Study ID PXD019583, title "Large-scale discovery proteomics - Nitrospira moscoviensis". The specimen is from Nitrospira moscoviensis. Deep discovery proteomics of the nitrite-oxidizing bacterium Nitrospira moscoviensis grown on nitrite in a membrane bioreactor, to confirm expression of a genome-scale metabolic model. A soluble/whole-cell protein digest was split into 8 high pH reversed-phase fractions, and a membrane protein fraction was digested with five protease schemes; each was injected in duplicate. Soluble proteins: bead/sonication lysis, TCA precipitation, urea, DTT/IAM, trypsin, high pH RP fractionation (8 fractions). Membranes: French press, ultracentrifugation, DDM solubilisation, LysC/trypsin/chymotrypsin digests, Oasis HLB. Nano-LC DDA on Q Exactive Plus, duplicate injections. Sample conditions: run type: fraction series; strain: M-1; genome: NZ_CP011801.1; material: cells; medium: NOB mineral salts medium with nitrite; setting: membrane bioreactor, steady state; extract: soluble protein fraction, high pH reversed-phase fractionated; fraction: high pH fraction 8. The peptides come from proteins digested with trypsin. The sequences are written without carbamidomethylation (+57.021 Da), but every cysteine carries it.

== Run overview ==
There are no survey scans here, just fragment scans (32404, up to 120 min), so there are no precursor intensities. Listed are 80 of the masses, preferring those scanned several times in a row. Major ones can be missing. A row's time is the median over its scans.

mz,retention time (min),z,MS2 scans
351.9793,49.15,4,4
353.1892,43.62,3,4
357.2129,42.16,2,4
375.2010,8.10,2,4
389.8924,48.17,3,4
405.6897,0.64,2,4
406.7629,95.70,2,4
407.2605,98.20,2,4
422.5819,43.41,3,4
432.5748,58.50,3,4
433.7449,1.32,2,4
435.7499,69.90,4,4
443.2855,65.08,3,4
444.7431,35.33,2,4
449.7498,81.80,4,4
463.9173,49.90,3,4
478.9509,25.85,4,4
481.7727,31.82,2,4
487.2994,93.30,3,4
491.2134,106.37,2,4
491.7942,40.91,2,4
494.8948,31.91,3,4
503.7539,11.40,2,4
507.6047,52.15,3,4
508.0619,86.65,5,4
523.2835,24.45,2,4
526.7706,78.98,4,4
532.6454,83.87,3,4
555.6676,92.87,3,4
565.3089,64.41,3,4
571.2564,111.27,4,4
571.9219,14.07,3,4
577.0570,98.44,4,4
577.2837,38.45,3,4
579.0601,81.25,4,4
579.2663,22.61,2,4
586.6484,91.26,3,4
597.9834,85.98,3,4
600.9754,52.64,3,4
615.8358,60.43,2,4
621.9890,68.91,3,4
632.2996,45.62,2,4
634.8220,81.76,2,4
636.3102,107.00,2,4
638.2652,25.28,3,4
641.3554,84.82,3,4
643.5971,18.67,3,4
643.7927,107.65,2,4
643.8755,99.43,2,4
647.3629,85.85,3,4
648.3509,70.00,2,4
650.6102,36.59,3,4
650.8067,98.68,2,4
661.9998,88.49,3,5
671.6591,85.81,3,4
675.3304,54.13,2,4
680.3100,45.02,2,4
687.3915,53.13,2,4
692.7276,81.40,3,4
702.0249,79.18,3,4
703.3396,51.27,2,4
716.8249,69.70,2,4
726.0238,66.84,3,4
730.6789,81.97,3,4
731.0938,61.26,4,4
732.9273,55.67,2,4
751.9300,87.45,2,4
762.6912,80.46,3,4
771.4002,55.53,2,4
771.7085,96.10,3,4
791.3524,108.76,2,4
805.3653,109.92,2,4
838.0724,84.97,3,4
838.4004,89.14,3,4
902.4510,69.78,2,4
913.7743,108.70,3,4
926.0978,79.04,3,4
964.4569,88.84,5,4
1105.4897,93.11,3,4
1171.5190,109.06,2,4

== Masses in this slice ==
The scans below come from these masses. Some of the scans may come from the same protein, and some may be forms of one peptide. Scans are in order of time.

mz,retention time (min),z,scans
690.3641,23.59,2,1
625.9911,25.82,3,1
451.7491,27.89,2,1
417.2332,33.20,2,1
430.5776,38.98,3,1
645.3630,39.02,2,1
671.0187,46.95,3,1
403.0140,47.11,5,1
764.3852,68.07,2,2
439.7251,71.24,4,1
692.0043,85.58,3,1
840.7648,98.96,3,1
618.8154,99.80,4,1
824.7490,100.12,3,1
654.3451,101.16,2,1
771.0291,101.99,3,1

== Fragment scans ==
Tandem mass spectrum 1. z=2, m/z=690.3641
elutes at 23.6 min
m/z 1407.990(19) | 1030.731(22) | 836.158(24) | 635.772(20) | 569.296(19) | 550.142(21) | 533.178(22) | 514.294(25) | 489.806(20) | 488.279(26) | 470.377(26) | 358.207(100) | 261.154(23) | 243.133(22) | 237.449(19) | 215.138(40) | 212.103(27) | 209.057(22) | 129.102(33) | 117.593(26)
Best match: IENSTAHIGVPNK
How sure: 90%
From: Chromosomal replication initiator protein DnaA (dnaA, A0A0K2G696)
Marked peaks: y3 358.207; a2 215.138; y1-H2O 129.102; internal PN 212.103; y5 514.294; y2 261.154; b2 243.133; y11²⁺ 569.296

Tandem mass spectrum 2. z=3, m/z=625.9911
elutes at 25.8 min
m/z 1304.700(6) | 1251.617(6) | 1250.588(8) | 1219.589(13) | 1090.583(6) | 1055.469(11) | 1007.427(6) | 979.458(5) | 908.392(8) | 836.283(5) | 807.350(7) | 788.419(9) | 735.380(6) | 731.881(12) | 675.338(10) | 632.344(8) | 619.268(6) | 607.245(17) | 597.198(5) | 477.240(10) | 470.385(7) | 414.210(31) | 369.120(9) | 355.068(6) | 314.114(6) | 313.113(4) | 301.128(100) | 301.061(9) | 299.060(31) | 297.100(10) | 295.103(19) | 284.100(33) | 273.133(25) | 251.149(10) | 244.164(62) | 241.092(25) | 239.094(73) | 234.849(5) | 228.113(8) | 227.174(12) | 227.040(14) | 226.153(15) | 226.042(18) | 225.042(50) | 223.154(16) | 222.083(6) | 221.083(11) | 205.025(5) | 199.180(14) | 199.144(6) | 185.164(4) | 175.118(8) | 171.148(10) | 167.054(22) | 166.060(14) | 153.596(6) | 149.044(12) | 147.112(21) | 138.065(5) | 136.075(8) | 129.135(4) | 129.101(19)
Best match: YHILVCTNSRPPGHPK
How sure: 99%
From: 2Fe-2S Ferredoxin (NITMOv2_1739, A0A0K2GBB0)
Marked peaks: b2 301.128; y2 244.164; b3 414.210; a2 273.133; y1 147.112; y1-H2O 129.101; y2-H2O 226.153; y13²⁺ 731.881; y12²⁺ 675.338; y14²⁺ 788.419; immonium Y 136.075; y11 1250.588; y6 632.344

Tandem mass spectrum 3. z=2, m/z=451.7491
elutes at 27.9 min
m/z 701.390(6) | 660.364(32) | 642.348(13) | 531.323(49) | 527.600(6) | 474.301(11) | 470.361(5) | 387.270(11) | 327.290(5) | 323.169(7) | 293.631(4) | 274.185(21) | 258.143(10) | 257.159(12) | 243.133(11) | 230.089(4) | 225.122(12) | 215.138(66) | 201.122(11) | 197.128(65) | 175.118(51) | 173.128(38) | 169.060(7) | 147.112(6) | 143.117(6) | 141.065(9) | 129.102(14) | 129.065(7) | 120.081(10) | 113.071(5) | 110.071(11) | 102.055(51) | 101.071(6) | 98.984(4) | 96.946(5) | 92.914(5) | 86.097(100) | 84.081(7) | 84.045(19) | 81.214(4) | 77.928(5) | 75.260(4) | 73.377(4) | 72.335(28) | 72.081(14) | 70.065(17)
Best match: ELEGSLVR
How sure: 99%
From: Chromosomal replication initiator protein DnaA (dnaA, A0A0K2G696)
Marked peaks: immonium L/I 86.097; a2 215.138; a1 102.055; y1 175.118; y5 531.323; internal SL-CO 173.128; y6 660.364; y2 274.185; immonium E-H2O 84.045; immonium V 72.081; y6-H2O 642.348; y2-NH3 257.159; b2-H2O 225.122; internal SL 201.122; b2 243.133; y3 387.270; y4 474.301; internal GSL 258.143

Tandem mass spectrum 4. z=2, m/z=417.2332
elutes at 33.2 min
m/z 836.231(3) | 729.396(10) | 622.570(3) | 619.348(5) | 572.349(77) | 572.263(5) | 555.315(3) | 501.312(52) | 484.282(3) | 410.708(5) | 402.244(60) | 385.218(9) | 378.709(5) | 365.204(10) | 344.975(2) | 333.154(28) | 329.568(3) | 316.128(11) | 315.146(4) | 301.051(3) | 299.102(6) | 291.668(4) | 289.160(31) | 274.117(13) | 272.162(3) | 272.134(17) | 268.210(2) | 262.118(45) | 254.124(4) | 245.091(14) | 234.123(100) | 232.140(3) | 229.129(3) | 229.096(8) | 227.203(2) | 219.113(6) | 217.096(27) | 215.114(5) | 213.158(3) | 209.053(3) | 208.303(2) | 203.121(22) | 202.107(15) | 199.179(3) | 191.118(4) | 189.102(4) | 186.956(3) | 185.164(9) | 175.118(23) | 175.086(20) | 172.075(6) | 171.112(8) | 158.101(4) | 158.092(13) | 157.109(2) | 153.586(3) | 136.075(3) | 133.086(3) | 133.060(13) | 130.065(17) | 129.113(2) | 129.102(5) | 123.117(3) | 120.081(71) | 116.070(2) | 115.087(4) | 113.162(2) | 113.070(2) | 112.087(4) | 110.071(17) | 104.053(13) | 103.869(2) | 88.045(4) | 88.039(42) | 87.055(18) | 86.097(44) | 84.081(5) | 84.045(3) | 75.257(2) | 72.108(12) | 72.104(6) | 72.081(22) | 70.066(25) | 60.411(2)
Best match: NFAVIGGR
How sure: 99%
From: Proteasome subunit alpha (prcA, A0A0K2GH61)
Marked peaks: a2 234.123; y6 572.349; immonium F 120.081; y4 402.244; y5 501.312; b2 262.118; immonium L/I 86.097; y3 289.160; b3 333.154; y1 175.118; immonium V 72.081; a1 87.055; y3-NH3 272.134; b2-NH3 245.091; y1-NH3 158.092; b3-NH3 316.128; y4-NH3 385.218; internal VI-CO 185.164; internal AV 171.112; internal FA 219.113; y2-NH3 215.114; internal FA-CO 191.118; immonium R-NH3 112.087; b3-H2O 315.146; internal VI 213.158; y5-NH3 484.282; y2 232.140; immonium R 129.113; y1-H2O 157.109

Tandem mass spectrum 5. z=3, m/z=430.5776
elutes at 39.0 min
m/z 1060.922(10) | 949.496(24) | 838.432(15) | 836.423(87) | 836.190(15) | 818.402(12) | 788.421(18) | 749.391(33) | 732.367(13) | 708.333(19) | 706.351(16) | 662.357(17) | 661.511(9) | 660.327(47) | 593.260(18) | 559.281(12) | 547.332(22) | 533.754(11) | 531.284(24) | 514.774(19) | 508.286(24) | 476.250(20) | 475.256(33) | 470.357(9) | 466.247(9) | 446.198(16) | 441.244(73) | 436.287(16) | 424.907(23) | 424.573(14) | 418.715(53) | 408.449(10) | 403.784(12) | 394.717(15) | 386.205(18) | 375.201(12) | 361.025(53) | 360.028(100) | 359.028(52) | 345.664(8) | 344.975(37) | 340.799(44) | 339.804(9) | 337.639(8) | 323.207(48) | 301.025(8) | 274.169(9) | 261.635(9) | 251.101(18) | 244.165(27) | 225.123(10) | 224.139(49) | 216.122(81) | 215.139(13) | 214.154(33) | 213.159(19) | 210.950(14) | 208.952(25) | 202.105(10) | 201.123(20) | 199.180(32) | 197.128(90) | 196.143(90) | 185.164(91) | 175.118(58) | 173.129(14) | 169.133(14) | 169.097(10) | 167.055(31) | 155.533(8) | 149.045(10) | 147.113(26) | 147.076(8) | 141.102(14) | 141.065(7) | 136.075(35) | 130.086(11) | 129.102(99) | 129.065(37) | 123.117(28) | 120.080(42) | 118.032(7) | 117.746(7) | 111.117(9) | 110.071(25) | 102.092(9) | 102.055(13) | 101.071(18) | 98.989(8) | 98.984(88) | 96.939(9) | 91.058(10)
Best match: QIVLSSDRFPK
How sure: 99%
From: Chromosomal replication initiator protein DnaA (dnaA, A0A0K2G696)
Marked peaks: y1-H2O 129.102; y7 836.423; b8-H2O²⁺ 441.244; y7²⁺ 418.715; b2-H2O 224.139; b3-H2O 323.207; immonium F 120.080; y8²⁺ 475.256; y6 749.391; a2 214.154; y2 244.165; y1 147.113; y4 547.332; b9-H2O²⁺ 514.774; a1 101.071; y5 662.357; b4-H2O 436.287; internal SSDR 446.198; prec-H2O³⁺ 424.573; y6-NH3 732.367; y6²⁺ 375.201; y1-NH3 130.086; b2-NH3 225.123; y8-H2O²⁺ 466.247; y4²⁺ 274.169

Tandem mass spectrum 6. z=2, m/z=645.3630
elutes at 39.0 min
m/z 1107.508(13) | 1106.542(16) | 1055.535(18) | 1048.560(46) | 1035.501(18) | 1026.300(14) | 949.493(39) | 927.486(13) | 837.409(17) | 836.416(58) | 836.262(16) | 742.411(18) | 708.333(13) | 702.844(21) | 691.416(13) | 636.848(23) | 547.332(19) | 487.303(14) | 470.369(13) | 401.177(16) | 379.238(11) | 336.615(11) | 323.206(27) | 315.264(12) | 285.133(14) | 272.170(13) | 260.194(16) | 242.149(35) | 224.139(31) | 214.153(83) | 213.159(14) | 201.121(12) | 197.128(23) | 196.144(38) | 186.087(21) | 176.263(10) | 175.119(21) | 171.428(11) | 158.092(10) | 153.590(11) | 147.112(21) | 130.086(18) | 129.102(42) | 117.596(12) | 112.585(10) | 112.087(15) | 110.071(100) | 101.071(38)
The same neutral mass as scan 5, at another charge and at about the same time. The peaks in common include scan 5's y1, y4 and y7.
Best match: QIVLSSDRFPK
How sure: 99%
From: Chromosomal replication initiator protein DnaA (dnaA, A0A0K2G696)
Marked peaks: a2 214.153; y7 836.416; y9 1048.560; y1-H2O 129.102; y8 949.493; a1 101.071; b2 242.149; b2-H2O 224.139; b3-H2O 323.206; prec-NH3²⁺ 636.848; y1 147.112; y4 547.332; y1-NH3 130.086; immonium R-NH3 112.087

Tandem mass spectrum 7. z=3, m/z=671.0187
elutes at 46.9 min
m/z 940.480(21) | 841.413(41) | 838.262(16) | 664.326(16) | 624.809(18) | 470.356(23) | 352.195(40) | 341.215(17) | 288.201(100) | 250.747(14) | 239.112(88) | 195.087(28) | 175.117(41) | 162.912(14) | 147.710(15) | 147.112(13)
Best match: THLLNAIGNHVAEHTDLR
How sure: 90%
From: Chromosomal replication initiator protein DnaA (dnaA, A0A0K2G696)
Marked peaks: y2 288.201; b2 239.112; y7 841.413; y1 175.117; b3 352.195; y8 940.480; y11²⁺ 624.809; internal LLN 341.215

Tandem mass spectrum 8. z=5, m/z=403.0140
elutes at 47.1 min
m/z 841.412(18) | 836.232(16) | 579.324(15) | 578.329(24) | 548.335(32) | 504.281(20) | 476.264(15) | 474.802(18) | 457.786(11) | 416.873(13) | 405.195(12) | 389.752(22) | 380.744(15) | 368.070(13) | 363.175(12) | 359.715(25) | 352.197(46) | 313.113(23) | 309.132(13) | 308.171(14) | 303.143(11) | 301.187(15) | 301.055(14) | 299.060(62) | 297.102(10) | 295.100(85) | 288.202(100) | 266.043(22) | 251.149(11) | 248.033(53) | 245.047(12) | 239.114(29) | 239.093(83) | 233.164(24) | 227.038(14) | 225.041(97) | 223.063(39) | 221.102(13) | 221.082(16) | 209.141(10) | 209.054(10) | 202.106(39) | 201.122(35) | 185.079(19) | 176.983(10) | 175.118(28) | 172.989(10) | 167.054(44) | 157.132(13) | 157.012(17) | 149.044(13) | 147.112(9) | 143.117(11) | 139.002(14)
The same neutral mass as scan 7, at another charge and at about the same time. Shared peaks include that scan's b2, b3, y1, y2 and y7.
Best match: THLLNAIGNHVAEHTDLR
How sure: 90%
From: Chromosomal replication initiator protein DnaA (dnaA, A0A0K2G696)
Marked peaks: y2 288.202; b3 352.197; b2 239.114; y1 175.118; y4 504.281; y7 841.412; b5 579.324; internal HVA 308.171; b2-H2O 221.102; y11³⁺ 416.873; internal GNH 309.132

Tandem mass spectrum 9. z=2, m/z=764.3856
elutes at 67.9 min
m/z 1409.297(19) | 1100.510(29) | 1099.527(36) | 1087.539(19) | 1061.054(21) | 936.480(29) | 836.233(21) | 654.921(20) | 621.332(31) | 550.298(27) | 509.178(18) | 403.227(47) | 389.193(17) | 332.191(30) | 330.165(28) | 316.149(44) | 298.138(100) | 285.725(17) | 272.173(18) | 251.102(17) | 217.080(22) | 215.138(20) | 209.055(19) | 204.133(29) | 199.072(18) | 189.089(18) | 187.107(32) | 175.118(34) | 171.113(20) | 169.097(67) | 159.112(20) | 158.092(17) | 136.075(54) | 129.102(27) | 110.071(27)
Best match: VSEIYDSIAFAGAGK
How sure: 99%
From: Proteasome subunit alpha (prcA, A0A0K2GH61)
Marked peaks: b3-H2O 298.138; b2-H2O 169.097; immonium Y 136.075; y5 403.227; b3 316.149; y11 1099.527; b2 187.107; y7 621.332; y4 332.191; y2 204.133; y10 936.480; internal SEI 330.165; y1-H2O 129.102; y6 550.298; internal SE 217.080; a2 159.112; internal SE-H2O 199.072

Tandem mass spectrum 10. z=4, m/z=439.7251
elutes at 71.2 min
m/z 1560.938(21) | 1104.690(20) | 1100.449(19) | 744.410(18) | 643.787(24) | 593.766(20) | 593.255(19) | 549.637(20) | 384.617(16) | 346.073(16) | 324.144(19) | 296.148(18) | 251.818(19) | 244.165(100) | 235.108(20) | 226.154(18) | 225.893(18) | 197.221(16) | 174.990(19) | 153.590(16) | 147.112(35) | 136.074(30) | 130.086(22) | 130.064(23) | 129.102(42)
Best match: TGDFYHWHLEIIPK
How sure: 60%
Competing matches: something unlisted 40%
From: Galactose-1-phosphate uridylyltransferase (galT, A0A0K2GGP8), if the peptide is right
Marked peaks: y2 244.165; y1-H2O 129.102; y1 147.112; immonium Y 136.074; b10²⁺ 643.787; y1-NH3 130.086; y2-H2O 226.154

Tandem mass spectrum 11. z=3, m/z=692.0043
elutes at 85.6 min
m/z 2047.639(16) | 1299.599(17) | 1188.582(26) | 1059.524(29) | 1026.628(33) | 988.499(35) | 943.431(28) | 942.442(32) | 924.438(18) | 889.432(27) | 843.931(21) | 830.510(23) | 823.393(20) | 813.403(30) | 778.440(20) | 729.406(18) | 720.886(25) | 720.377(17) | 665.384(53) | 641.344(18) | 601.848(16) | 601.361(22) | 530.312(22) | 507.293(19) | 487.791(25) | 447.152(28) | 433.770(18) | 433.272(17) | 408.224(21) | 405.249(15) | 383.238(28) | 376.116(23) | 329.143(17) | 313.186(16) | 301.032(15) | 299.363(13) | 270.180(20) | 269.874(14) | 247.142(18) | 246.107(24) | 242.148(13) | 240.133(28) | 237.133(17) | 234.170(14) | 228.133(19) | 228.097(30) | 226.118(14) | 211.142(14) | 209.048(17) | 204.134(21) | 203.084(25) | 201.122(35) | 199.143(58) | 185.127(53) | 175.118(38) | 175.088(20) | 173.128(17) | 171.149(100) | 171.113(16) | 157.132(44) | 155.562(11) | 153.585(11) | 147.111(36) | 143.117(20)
Best match: VVAMEDIQEAVCAQFHVK
How sure: 99%
From: Chromosomal replication initiator protein DnaA (dnaA, A0A0K2G696)
Marked peaks: a2 171.149; b2 199.143; y1 147.111; y8 988.499; y9 1059.524; y3 383.238; internal AMED 447.152; y7 889.432; y10 1188.582; internal MED 376.116; y4 530.312; b3 270.180; y5-NH3 641.344; y6 729.406; y11-NH3 1299.599; internal QEA 329.143
Likely also present: SGTLPVPLIVGFGK (2+, m/z 692.91): y2 204.134; b3 246.107; y4 408.224; y5 507.293; y8 830.510; y10 1026.628

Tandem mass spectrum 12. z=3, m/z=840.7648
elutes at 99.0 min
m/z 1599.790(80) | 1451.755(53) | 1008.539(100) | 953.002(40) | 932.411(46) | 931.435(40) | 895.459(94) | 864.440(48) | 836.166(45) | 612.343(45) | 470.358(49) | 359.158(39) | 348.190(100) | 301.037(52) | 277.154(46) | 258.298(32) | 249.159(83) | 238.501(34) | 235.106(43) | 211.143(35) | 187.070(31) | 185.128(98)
Best match: IAYLTTEQFTNEVINSIRYDK picked at isotope +2
How sure: 85%
Competing matches: something unlisted 15%
From: Chromosomal replication initiator protein DnaA (dnaA, A0A0K2G696)
Marked peaks: y8 1008.539; b3 348.190; b2 185.128; y7 895.459; y12 1451.755

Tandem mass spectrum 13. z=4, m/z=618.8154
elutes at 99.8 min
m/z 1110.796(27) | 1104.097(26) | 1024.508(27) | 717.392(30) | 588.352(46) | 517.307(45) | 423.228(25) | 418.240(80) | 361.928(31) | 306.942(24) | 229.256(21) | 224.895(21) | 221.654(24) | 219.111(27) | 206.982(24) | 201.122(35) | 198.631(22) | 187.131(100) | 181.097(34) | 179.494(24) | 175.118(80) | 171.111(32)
Best match: FFGDWLHTHYGPLLAEAVATAR
How sure: 60%
Competing matches: something unlisted 40%
From: Chromosomal replication initiator protein DnaA (dnaA, A0A0K2G696), if the peptide is right
Marked peaks: y4 418.240; y1 175.118; y6 588.352; y5 517.307; y7 717.392

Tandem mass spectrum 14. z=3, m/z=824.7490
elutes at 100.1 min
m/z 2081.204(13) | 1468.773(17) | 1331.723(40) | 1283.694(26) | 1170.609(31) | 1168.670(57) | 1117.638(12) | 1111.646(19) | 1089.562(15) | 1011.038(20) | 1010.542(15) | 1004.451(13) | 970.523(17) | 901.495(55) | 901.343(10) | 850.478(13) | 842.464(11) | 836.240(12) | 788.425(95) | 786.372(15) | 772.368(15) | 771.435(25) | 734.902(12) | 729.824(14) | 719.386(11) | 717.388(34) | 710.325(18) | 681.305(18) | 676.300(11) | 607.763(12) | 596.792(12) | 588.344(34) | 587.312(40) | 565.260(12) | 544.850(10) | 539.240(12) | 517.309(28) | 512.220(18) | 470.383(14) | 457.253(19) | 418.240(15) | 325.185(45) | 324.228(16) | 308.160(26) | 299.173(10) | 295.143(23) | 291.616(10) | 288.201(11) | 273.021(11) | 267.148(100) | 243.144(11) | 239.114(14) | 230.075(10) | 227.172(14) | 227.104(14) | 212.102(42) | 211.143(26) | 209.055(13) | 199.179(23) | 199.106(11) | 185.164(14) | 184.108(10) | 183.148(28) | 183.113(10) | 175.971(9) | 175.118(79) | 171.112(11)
Best match: FFGDWLHTHYGPLLAEAVATAR
How sure: 99%
From: Chromosomal replication initiator protein DnaA (dnaA, A0A0K2G696)
Marked peaks: a2 267.148; y8 788.425; y1 175.118; y12 1168.670; y13 1331.723; y7 717.388; y6 588.344; internal PL-CO 183.148; y5 517.309; internal PL 211.143; b2 295.143; y11 1111.646; b11²⁺ 681.305; y14 1468.773; internal PLL 324.228; y20²⁺ 1089.562; b13²⁺ 786.372; y4 418.240; b12²⁺ 729.824; internal HT 239.114; b8 1004.451; y14²⁺ 734.902; internal AV 171.112

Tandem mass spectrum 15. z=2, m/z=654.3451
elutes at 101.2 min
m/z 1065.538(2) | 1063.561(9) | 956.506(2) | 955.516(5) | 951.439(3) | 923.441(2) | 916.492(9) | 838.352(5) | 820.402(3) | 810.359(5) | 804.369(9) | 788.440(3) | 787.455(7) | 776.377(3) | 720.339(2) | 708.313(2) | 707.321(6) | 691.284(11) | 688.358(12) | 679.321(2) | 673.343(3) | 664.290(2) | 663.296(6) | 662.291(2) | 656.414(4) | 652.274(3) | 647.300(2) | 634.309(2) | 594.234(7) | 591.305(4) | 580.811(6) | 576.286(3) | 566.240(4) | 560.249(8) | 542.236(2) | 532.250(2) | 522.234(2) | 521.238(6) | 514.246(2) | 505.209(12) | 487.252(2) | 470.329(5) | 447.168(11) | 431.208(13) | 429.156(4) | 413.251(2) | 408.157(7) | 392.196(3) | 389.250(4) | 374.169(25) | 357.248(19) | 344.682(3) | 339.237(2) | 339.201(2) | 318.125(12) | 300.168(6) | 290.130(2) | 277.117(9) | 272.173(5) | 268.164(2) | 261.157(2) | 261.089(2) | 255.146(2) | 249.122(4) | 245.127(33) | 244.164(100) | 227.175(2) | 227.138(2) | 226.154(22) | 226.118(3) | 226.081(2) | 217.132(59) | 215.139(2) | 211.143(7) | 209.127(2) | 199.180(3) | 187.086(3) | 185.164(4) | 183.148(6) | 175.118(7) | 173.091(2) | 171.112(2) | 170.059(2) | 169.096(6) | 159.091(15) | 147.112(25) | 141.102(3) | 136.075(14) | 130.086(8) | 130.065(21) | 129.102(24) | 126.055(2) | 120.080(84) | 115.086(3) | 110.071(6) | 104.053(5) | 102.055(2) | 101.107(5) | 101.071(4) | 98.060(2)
Best match: FPFEMWILPK
How sure: 99%
From: Galactose-1-phosphate uridylyltransferase (galT, A0A0K2GGP8)
Marked peaks: y2 244.164; immonium F 120.080; a2 217.132; b2 245.127; internal PFE 374.169; y1 147.112; y1-H2O 129.102; y2-H2O 226.154; y3 357.248; immonium W 159.091; internal MWI 431.208; internal MW 318.125; internal PFEM 505.209; internal PFEMW 691.284; internal EMW 447.168; internal FE 277.117; y8 1063.561; y7 916.492; internal PFEMWI 804.369; y1-NH3 130.086; internal EMWI 560.249; internal FEM 408.157; internal FEMW 594.234; y6 787.455; internal LP 211.143; internal LP-CO 183.148; internal WI 300.168; y9²⁺ 580.811; b4 521.238; b6 838.352; y4 470.329; immonium M 104.053; a6 810.359; immonium K 101.107; internal WI-CO 272.173; y5 656.414; internal FE-CO 249.122; internal EMW-H2O 429.156; b3 392.196; b7 951.439; b5 652.274; internal IL-CO 199.180; internal MW-CO 290.130; internal WIL 413.251; immonium E 102.055; y2-NH3 227.138; internal EM 261.089; internal IL 227.175; a7 923.441; y3-H2O 339.237

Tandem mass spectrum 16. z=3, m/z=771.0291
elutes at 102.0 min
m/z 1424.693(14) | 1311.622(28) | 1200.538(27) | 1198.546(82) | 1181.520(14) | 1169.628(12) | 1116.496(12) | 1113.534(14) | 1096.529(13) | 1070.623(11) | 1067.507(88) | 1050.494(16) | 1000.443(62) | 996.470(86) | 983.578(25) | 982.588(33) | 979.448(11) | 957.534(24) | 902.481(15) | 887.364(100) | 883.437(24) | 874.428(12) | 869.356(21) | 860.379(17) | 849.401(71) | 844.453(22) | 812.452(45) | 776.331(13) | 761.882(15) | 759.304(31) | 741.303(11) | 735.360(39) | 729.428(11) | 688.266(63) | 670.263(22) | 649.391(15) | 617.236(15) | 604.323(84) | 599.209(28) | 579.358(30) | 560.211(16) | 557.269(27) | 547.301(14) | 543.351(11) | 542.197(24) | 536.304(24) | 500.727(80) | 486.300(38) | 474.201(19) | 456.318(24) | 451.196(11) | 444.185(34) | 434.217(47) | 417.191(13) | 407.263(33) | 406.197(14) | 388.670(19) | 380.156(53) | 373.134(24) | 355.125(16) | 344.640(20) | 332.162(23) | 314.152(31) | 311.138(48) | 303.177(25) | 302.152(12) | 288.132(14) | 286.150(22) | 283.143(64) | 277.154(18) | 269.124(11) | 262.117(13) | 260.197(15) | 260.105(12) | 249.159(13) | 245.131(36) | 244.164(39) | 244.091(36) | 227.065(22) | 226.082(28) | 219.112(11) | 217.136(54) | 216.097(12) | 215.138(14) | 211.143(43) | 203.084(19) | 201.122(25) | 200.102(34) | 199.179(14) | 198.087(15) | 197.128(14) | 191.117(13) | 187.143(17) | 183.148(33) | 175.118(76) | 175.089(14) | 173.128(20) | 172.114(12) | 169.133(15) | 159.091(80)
Best match: PSCGSAGAAQLLMAFNMGLMQR
How sure: 99%
From: 2Fe-2S Ferredoxin (NITMOv2_1739, A0A0K2GBB0)
Marked peaks: b10 887.364; y9 1067.507; y8 996.470; y5 604.323; y10 1198.546; y1 175.118; y7 849.401; b8 688.266; b11 1000.443; y3 434.217; y6 735.360; internal AGA 200.102; b9 759.304; y11 1311.622; y2 303.177; b6-H2O 542.197; b8-H2O 670.263; y2-NH3 286.150; b10-H2O 869.356; b6 560.211; y9-NH3 1050.494; b7 617.236; internal GSA-H2O 198.087; b12 1113.534; y4 547.301; y12 1424.693; y10-NH3 1181.520; y3-NH3 417.191; internal MGL 302.152; internal GSA 216.097; y8-NH3 979.448; b9-H2O 741.303

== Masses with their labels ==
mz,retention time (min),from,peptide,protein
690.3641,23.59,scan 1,IENSTAHIGVPNK,dnaA
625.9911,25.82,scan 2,YHILVCTNSRPPGHPK,2Fe-2S Ferredoxin (A0A0K2GBB0)
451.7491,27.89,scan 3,ELEGSLVR,dnaA
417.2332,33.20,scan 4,NFAVIGGR,prcA
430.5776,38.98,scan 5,QIVLSSDRFPK,dnaA
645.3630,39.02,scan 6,QIVLSSDRFPK,dnaA
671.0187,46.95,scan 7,THLLNAIGNHVAEHTDLR,dnaA
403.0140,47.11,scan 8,THLLNAIGNHVAEHTDLR,dnaA
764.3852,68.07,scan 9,VSEIYDSIAFAGAGK,prcA
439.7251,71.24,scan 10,TGDFYHWHLEIIPK (uncertain),"galT, if the peptide is right"
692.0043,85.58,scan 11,VVAMEDIQEAVCAQFHVK,dnaA
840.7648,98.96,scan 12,IAYLTTEQFTNEVINSIRYDK picked at isotope +2,dnaA
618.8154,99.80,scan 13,FFGDWLHTHYGPLLAEAVATAR (uncertain),"dnaA, if the peptide is right"
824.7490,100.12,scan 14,FFGDWLHTHYGPLLAEAVATAR,dnaA
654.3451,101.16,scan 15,FPFEMWILPK,galT
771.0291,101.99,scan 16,PSCGSAGAAQLLMAFNMGLMQR,2Fe-2S Ferredoxin (A0A0K2GBB0)

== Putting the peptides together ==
- Scans 1, 3, 5, 6, 7, 8, 11, 12 and 14: 7 peptides of Chromosomal replication initiator protein DnaA (dnaA, A0A0K2G696). These scans cover residues 35-69, 159-197, 242-252, 314-321 and 352-369 of its 447 residues. Scan 13 may belong here too.
- Scans 2 and 16: 2 peptides of 2Fe-2S Ferredoxin (NITMOv2_1739, A0A0K2GBB0). These scans cover residues 6-43 of its 108 residues.
- Scans 4 and 9: 2 peptides of Proteasome subunit alpha (prcA, A0A0K2GH61). These scans cover residues 55-69 and 152-159 of its 231 residues.